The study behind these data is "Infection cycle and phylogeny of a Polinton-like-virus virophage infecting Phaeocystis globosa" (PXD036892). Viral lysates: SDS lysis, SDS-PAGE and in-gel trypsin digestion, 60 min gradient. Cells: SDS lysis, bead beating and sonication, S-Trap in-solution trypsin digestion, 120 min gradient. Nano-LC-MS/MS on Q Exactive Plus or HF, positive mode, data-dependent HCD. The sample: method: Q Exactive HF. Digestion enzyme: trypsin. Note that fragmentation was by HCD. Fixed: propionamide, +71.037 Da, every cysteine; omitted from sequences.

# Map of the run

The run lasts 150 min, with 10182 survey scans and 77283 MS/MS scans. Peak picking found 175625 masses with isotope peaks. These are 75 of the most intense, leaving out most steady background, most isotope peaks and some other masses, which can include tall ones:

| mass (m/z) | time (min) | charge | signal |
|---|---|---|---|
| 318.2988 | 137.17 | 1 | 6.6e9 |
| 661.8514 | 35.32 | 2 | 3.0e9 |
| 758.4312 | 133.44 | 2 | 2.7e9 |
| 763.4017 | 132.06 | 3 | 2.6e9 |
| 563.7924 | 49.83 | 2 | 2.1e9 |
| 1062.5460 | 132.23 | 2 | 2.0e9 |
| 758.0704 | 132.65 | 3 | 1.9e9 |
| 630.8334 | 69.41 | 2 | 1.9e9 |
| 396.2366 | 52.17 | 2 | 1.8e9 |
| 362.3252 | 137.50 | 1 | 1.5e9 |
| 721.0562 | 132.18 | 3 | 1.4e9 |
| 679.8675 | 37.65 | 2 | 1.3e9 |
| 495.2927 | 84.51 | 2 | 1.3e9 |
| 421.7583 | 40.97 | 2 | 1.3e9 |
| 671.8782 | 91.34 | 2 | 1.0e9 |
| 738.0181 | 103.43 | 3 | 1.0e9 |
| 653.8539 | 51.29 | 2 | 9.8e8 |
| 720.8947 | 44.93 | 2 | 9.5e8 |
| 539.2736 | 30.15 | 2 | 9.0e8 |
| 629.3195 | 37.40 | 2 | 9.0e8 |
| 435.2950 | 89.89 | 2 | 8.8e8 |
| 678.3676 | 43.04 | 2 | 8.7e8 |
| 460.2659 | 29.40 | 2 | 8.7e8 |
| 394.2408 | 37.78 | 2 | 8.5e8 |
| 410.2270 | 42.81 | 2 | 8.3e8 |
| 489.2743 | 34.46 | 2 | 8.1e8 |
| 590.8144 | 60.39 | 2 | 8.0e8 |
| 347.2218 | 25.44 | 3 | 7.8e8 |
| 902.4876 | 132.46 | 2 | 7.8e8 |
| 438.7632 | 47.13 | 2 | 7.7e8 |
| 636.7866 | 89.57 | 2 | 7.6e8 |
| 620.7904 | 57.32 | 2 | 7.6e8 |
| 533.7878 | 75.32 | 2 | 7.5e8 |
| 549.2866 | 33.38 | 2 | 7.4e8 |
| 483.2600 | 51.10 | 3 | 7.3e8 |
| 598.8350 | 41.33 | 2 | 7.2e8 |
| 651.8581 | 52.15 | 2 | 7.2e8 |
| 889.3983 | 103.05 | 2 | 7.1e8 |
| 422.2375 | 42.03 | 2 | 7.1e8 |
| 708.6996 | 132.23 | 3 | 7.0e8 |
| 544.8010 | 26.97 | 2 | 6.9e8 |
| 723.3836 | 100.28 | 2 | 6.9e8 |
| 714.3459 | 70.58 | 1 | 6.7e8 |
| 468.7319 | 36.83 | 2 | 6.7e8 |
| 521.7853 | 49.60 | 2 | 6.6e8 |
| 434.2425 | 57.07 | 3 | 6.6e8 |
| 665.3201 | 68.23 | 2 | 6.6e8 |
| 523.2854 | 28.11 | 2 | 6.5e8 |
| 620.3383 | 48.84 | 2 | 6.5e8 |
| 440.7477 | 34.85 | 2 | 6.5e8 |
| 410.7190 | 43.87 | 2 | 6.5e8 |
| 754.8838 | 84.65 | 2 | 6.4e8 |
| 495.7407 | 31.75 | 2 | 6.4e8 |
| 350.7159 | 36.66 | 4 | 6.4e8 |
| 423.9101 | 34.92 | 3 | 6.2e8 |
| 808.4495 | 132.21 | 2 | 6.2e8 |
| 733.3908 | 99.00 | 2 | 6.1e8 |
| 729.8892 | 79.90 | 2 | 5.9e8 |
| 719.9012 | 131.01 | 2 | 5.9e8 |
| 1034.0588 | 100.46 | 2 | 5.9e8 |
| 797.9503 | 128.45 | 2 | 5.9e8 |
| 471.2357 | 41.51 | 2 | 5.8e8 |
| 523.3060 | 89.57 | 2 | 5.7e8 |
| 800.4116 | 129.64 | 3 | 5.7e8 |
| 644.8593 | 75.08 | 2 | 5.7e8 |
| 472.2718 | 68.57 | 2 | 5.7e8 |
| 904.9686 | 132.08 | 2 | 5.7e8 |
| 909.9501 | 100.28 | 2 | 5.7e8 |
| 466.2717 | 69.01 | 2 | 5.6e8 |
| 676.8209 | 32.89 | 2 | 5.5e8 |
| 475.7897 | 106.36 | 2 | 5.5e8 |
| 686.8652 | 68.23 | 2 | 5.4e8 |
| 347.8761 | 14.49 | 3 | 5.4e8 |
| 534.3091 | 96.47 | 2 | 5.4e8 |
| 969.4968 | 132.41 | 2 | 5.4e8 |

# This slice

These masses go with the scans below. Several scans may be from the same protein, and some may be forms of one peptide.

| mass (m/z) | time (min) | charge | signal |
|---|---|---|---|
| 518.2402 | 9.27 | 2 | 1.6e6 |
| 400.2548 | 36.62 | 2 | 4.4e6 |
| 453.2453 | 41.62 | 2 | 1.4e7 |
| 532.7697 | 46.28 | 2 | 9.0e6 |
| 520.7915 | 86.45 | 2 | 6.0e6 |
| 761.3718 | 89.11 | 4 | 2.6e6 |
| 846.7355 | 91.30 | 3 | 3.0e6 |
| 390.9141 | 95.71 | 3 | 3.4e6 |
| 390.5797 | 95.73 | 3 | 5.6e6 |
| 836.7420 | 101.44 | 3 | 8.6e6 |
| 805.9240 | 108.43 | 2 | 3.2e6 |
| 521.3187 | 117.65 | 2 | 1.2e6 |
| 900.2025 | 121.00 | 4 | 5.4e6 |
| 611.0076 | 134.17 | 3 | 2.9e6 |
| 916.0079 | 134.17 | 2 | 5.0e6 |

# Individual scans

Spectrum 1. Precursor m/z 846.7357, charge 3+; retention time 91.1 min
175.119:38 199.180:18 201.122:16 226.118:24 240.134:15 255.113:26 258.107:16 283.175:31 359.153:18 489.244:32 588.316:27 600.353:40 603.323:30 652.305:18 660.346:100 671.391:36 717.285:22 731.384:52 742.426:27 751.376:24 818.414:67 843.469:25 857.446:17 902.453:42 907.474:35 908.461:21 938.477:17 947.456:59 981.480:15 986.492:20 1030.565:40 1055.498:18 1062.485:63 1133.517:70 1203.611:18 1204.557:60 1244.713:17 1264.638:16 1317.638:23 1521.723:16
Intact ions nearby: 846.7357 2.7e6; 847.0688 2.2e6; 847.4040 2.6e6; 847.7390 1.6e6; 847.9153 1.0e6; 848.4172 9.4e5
Peptide: ATADAM[Oxidation]SAPGKGFLASDESAGPW[Oxidation]LR, 30%; ATADAM[Oxidation]SAPGKGFLASDESAGP[Oxidation]WLR, 5%
Source protein: fructose-bisphosphate aldolase (PCOR1465_LOCUS1303, A0A7S1MZR6, Phaeocystis cordata), if the peptide is right
Peak assignments (first sequence):
175.12,y1
226.12,b3-H2O
258.11,int ADA
283.18,int PGK
359.15,b4
717.29,b8-H2O
902.45,y17(2+)
981.48,y19(2+)
1133.52,y10
1204.56,y11
1317.64,y12
1521.72,y14

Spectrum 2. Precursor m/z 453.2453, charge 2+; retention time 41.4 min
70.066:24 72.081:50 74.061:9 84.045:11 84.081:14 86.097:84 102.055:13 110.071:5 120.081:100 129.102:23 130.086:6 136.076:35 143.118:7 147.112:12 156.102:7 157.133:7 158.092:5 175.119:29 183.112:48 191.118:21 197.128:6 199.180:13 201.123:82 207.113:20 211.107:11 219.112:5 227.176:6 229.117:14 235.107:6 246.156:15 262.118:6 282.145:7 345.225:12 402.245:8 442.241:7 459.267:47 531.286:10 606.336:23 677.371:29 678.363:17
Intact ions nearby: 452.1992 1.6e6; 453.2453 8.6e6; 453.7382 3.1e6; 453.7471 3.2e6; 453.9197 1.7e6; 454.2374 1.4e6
Peptide: EVAFNVAR, 98%
Source protein: T-complex protein 1 subunit alpha (PANT1444_LOCUS13719, A0A7S0EXG9, Phaeocystis antarctica)
Peak assignments:
72.08,imm V
84.05,imm E-H2O
102.06,a1
120.08,imm F
158.09,y1-NH3
175.12,y1
191.12,int AF-CO
201.12,a2
211.11,b2-H2O
219.11,int AF
229.12,b2
246.16,y2
262.12,int FN
282.15,b3-H2O
345.23,y3
442.24,y4-NH3
459.27,y4
606.34,y5
677.37,y6

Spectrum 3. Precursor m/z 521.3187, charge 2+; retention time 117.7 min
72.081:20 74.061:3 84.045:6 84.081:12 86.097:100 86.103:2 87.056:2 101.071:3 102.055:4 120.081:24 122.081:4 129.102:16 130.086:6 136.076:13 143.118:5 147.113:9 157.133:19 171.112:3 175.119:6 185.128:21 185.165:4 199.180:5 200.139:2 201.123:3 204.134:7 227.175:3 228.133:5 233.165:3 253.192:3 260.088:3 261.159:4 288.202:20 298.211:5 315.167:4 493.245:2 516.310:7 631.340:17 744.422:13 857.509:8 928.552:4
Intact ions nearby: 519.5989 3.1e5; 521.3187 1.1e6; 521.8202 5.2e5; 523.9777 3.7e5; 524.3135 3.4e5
Peptide: IALLDIDLR, 99%
Source protein: T-complex protein 1 subunit alpha (PANT1444_LOCUS13719, A0A7S0EXG9, Phaeocystis antarctica)
Peak assignments:
86.10,imm L/I
157.13,a2
175.12,y1
185.13,b2
199.18,int LL-CO
227.18,int LL
288.20,y2
298.21,b3
516.31,y4
631.34,y5
744.42,y6
857.51,y7
928.55,y8

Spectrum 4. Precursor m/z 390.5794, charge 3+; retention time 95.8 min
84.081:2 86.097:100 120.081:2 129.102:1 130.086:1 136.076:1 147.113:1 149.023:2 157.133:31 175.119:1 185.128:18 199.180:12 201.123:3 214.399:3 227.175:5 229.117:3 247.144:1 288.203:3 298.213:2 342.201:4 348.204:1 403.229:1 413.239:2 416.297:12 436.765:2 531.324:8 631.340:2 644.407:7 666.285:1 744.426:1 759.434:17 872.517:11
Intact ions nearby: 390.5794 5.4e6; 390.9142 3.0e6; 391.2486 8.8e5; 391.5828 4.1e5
Relative to scan 3, this peptide measures about 128.09 Da heavier. The peaks in common include that scan's b2 and b3. Moved by the same mass: scan 3's y2 to 416.30 (y3 here), y4 to 644.41 (y5 here), y5 to 759.43 (y6 here), y6 to 872.52 (y7 here).
Peptide: IALLDIDLRK, 99%
Source protein: T-complex protein 1 subunit alpha (PANT1444_LOCUS13719, A0A7S0EXG9, Phaeocystis antarctica)
Peak assignments:
84.08,imm K-NH3
86.10,imm L/I
129.10,y1-H2O
130.09,y1-NH3
147.11,y1
157.13,a2
185.13,b2
199.18,int LL-CO
201.12,int LD-CO
227.18,int LL
229.12,int LD
298.21,b3
342.20,int LLD
413.24,int ALLD
416.30,y3
436.77,y7(2+)
531.32,y4
644.41,y5
759.43,y6
872.52,y7

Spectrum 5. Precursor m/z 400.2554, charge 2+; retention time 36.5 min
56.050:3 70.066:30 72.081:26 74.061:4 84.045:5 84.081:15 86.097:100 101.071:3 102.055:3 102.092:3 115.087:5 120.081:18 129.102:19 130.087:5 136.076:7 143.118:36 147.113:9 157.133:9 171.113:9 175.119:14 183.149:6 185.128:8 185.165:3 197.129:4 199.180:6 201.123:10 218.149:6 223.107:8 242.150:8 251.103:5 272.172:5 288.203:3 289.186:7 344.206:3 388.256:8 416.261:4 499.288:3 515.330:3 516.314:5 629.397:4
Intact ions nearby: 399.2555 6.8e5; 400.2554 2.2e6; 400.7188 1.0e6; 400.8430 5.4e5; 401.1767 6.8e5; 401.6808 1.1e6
Peptide: GLIQVAAK, 99%
Source protein: Argininosuccinate lyase (PANT1444_LOCUS364, A0A7S0DVI0, Phaeocystis antarctica)
Peak assignments:
72.08,imm V
84.05,imm Q-NH3
84.08,imm K-NH3
86.10,imm L/I
101.07,imm Q
129.10,y1-H2O
130.09,y1-NH3
143.12,a2
147.11,y1
171.11,b2
201.12,y2-NH3
218.15,y2
242.15,int IQ
289.19,y3
388.26,y4
499.29,y5-NH3
516.31,y5
629.40,y6

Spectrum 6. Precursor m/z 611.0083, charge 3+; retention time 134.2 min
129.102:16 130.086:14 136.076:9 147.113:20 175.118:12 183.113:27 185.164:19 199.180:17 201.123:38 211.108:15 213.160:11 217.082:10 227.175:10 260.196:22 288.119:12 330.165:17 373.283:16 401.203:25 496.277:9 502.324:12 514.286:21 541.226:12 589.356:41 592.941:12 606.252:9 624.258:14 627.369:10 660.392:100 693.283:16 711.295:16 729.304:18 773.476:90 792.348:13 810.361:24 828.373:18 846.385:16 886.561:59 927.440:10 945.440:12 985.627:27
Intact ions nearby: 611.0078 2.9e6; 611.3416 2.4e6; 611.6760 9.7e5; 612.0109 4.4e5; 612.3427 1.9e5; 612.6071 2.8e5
Peptide: EVGDGTTSVVILASELLK, 99%
Source protein: T-complex protein 1 subunit alpha (PANT1444_LOCUS13719, A0A7S0EXG9, Phaeocystis antarctica)
Peak assignments:
129.10,y1-H2O
130.09,y1-NH3
147.11,y1
185.16,int VI-CO
199.18,int IL-CO
201.12,a2
211.11,b2-H2O
213.16,int VI
217.08,int SE
227.18,int IL
260.20,y2
288.12,int ASE
330.17,int SEL
373.28,y3
401.20,int LASE
502.32,y4
541.23,b6-H2O
589.36,y5
660.39,y6
729.30,b8-H2O
773.48,y7
828.37,b9-H2O
846.39,b9
886.56,y8
927.44,b10-H2O
985.63,y9

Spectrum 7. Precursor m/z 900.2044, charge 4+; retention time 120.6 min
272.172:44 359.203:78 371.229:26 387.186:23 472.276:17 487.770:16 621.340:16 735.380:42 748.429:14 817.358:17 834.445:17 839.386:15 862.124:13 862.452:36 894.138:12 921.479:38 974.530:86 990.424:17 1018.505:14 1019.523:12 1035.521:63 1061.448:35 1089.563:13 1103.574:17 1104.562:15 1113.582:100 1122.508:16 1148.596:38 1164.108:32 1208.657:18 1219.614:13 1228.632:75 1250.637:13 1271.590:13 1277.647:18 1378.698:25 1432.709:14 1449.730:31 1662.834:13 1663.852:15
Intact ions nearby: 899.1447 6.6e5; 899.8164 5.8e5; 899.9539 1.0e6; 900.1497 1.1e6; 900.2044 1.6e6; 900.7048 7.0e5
Peptide: no confident match

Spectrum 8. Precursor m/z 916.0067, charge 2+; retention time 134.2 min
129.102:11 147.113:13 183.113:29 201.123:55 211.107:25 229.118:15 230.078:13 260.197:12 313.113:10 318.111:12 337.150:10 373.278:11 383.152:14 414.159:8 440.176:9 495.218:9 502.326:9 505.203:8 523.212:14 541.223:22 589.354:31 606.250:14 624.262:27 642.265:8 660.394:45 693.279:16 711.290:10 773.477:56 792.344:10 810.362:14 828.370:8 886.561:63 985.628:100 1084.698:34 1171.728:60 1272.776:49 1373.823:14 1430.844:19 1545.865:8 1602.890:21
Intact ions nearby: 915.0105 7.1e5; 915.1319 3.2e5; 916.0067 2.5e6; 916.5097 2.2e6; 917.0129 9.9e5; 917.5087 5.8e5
The same neutral mass as scan 6, at another charge and at about the same time. Shared peaks include that scan's y2, y3, y4, y5, y6, y7, y8 and y9.
Peptide: EVGDGTTSVVILASELLK, 99%
Source protein: T-complex protein 1 subunit alpha (PANT1444_LOCUS13719, A0A7S0EXG9, Phaeocystis antarctica)
Peak assignments:
129.10,y1-H2O
147.11,y1
201.12,a2
211.11,b2-H2O
229.12,b2
230.08,int GDG
260.20,y2
373.28,y3
383.15,b4-H2O
440.18,b5-H2O
502.33,y4
541.22,b6-H2O
589.35,y5
660.39,y6
773.48,y7
828.37,b9-H2O
886.56,y8
985.63,y9
1084.70,y10
1171.73,y11
1272.78,y12
1373.82,y13
1430.84,y14
1545.87,y15
1602.89,y16

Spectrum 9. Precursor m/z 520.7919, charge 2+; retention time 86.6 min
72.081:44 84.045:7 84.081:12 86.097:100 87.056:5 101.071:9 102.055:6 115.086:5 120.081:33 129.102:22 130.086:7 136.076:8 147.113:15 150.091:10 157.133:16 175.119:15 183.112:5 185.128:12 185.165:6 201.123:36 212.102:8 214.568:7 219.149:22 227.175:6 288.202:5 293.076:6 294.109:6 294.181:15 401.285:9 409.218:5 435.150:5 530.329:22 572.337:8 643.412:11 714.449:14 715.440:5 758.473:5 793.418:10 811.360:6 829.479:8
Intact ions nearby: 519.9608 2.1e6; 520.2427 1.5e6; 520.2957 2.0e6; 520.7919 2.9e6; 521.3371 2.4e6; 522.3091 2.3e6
Peptide: NPDALELLR, 98%
Source protein: Argininosuccinate lyase (PANT1444_LOCUS364, A0A7S0DVI0, Phaeocystis antarctica)
Peak assignments:
84.05,imm E-H2O
86.10,imm L/I
87.06,a1
102.06,imm E
175.12,y1
212.10,b2
288.20,y2
401.29,y3
530.33,y4
643.41,y5
714.45,y6
829.48,y7

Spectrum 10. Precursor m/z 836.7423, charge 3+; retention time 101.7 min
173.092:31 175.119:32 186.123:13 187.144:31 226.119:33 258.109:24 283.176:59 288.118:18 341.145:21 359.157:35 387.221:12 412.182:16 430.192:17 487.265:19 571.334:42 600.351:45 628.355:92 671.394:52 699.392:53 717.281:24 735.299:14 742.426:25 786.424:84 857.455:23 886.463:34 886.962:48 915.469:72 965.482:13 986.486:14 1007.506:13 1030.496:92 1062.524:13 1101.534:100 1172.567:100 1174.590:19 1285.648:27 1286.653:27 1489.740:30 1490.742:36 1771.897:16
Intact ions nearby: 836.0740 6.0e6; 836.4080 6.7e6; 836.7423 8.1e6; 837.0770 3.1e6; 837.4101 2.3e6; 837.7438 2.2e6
Peptide: ATADAMSAPGKGFLASDESAGPWLR via the M+2 peak, 85%
Source protein: fructose-bisphosphate aldolase (PCOR1465_LOCUS1303, A0A7S1MZR6, Phaeocystis cordata)
Peak assignments:
173.09,b2
175.12,y1
186.12,int GK
226.12,b3-H2O
258.11,int ADA
283.18,int PGK
288.12,int TAD
341.15,b4-H2O
359.16,b4
412.18,b5-H2O
430.19,b5
487.27,int PGKGF
571.33,y4
600.35,int PGKGFL
628.36,y5
699.39,y6
786.42,y7
915.47,y8
1030.50,y9

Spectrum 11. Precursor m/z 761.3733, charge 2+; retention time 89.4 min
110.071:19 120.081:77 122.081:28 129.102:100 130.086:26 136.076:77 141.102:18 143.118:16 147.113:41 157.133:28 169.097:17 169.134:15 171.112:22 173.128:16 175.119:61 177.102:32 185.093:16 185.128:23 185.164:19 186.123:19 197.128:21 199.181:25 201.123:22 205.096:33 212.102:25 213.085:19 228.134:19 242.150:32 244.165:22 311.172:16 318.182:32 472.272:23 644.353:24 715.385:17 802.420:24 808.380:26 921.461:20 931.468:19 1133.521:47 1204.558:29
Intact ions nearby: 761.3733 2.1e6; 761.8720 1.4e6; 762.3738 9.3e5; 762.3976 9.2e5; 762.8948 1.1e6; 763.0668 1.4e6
Peptide: GFLASDESAGPW[Oxidation]LR, 60%; GFLASDESAGP[Oxidation]WLR, 15%
Source protein: fructose-bisphosphate aldolase (PCOR1465_LOCUS1303, A0A7S1MZR6, Phaeocystis cordata), if the peptide is right
Peak assignments (first sequence):
120.08,imm F
175.12,y1
177.10,a2
205.10,b2
318.18,b3
644.35,y5
715.39,y6
802.42,y7
931.47,y8
1133.52,y10
1204.56,y11

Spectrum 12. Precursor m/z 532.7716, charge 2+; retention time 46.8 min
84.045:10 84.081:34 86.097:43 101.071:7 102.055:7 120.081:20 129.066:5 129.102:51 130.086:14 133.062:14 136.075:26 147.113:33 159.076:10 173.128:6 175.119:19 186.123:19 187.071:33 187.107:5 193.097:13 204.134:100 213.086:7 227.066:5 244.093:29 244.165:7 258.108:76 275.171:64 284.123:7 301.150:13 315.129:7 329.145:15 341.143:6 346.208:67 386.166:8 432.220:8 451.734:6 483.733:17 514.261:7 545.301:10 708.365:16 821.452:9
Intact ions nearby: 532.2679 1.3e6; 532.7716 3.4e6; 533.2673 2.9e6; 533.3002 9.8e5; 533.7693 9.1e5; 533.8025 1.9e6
Peptide: DQLYLAGER, 99%
Source protein: T-complex protein 1 subunit alpha (PANT1444_LOCUS13719, A0A7S0EXG9, Phaeocystis antarctica)
Peak assignments:
84.05,imm E-H2O
86.10,imm L/I
101.07,imm Q
102.06,imm E
136.08,imm Y
175.12,y1
227.07,b2-NH3
244.09,b2
432.22,y4
545.30,y5
708.37,y6
821.45,y7

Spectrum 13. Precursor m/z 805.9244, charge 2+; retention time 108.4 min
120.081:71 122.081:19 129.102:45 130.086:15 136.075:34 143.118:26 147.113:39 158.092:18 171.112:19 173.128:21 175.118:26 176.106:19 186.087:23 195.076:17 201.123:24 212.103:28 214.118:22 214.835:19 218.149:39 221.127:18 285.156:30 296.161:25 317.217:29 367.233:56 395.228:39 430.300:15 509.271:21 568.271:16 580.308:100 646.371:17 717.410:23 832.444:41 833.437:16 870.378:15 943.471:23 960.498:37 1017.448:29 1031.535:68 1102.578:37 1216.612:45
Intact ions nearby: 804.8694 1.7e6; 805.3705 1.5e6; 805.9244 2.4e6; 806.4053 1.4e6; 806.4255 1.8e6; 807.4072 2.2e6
Peptide: [Gln->pyro-Glu]-QLAVNAAQDATDIVAK, 99%
Source protein: T-complex protein 1 subunit alpha (PANT1444_LOCUS13719, A0A7S0EXG9, Phaeocystis antarctica)
Peak assignments:
129.10,y1-H2O
130.09,y1-NH3
143.12,int AV-CO
147.11,y1
158.09,int NA-CO
171.11,int AV
186.09,int NA
201.12,y2-NH3
214.12,int VN
218.15,y2
285.16,int AVN
296.16,b3
317.22,y3
367.23,a4
395.23,b4
430.30,y4
509.27,b5
580.31,b6
646.37,y6
717.41,y7
832.44,y8
943.47,y9-NH3
960.50,y9
1031.54,y10
1102.58,y11
1216.61,y12

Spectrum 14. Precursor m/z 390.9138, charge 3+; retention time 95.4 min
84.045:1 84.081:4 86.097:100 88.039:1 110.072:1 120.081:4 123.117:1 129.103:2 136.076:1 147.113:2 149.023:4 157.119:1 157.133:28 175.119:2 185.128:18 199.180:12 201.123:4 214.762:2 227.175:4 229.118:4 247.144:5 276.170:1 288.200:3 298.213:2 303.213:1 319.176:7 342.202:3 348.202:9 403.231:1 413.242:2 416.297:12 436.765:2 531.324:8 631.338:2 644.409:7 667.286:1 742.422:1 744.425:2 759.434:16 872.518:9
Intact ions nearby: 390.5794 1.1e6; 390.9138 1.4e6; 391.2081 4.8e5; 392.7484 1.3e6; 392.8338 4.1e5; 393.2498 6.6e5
Peptide: IALLDIDLRK via the M+1 peak, 99%
Source protein: T-complex protein 1 subunit alpha (PANT1444_LOCUS13719, A0A7S0EXG9, Phaeocystis antarctica)
Peak assignments:
84.08,imm K-NH3
86.10,imm L/I
88.04,imm D
129.10,y1-H2O
147.11,y1
157.13,a2
185.13,b2
199.18,int LL-CO
201.12,int LD-CO
227.18,int LL
229.12,int LD
298.21,b3
303.21,y2
342.20,int LLD
413.24,int ALLD
416.30,y3
436.77,y7(2+)
531.32,y4
644.41,y5
759.43,y6
872.52,y7

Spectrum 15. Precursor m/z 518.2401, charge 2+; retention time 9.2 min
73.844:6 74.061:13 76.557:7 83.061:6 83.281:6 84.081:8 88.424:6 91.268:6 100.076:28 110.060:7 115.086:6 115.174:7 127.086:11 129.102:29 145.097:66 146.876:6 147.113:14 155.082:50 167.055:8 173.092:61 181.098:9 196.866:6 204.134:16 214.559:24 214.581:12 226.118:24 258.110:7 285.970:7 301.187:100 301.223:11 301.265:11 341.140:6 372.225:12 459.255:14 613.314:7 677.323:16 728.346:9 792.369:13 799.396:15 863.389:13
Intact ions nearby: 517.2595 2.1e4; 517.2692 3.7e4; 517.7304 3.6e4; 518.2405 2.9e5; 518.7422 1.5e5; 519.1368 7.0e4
Peptide: ATADAM[Oxidation]SAPGK, 99%
Source protein: fructose-bisphosphate aldolase (PCOR1465_LOCUS1303, A0A7S1MZR6, Phaeocystis cordata)
Peak assignments:
74.06,imm T
84.08,imm K-NH3
129.10,y1-H2O
145.10,a2
147.11,y1
155.08,b2-H2O
173.09,b2
204.13,y2
226.12,b3-H2O
258.11,int ADA
301.19,y3
341.14,b4-H2O
372.23,y4
459.26,y5
677.32,y7
799.40,y9-CH4SO
863.39,y9

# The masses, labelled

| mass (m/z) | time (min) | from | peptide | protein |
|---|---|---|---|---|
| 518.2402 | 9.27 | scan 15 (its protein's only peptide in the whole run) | ATADAM[Oxidation]SAPGK | fructose-bisphosphate aldolase (A0A7S1MZR6) (rests on one peptide) |
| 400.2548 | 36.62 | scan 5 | GLIQVAAK | Argininosuccinate lyase (A0A7S0DVI0) |
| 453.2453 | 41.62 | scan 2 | EVAFNVAR | T-complex protein 1 subunit alpha (A0A7S0EXG9) |
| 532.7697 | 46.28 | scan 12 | DQLYLAGER | T-complex protein 1 subunit alpha (A0A7S0EXG9) |
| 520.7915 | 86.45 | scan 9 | NPDALELLR | Argininosuccinate lyase (A0A7S0DVI0) |
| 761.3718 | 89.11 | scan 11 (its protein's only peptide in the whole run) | GFLASDESAGPW[Oxidation]LR (uncertain) | fructose-bisphosphate aldolase (A0A7S1MZR6), if the peptide is right (rests on one peptide) |
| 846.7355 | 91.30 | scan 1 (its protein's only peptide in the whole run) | ATADAM[Oxidation]SAPGKGFLASDESAGPW[Oxidation]LR (only a guess) | fructose-bisphosphate aldolase (A0A7S1MZR6), if the peptide is right (rests on one peptide) |
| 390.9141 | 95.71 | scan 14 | IALLDIDLRK via the M+1 peak | T-complex protein 1 subunit alpha (A0A7S0EXG9) |
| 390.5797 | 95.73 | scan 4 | IALLDIDLRK | T-complex protein 1 subunit alpha (A0A7S0EXG9) |
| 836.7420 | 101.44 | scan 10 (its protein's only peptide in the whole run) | ATADAMSAPGKGFLASDESAGPWLR via the M+2 peak | fructose-bisphosphate aldolase (A0A7S1MZR6) (rests on one peptide) |
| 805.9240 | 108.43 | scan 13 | [Gln->pyro-Glu]-QLAVNAAQDATDIVAK | T-complex protein 1 subunit alpha (A0A7S0EXG9) |
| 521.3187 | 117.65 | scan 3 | IALLDIDLR | T-complex protein 1 subunit alpha (A0A7S0EXG9) |
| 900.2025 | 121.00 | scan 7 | unassigned | - |
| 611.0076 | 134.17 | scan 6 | EVGDGTTSVVILASELLK | T-complex protein 1 subunit alpha (A0A7S0EXG9) |
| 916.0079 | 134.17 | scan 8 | EVGDGTTSVVILASELLK | T-complex protein 1 subunit alpha (A0A7S0EXG9) |

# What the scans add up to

- Scans 2, 3, 4, 6, 8, 12, 13 and 14: 6 peptides of T-complex protein 1 subunit alpha (PANT1444_LOCUS13719, A0A7S0EXG9, Phaeocystis antarctica). These scans cover residues 4-12, 86-103, 147-154, 238-247 and 455-470 of its 546 residues.
- Scans 5 and 9: 2 peptides of Argininosuccinate lyase (PANT1444_LOCUS364, A0A7S0DVI0, Phaeocystis antarctica). These scans cover residues 147-154 and 298-306 of its 471 residues.
- Scans 10 and 15: 2 peptides of fructose-bisphosphate aldolase (PCOR1465_LOCUS1303, A0A7S1MZR6, Phaeocystis cordata). These scans cover residues 16-40 of its 140 residues. Scans 1 and 11 may belong here too.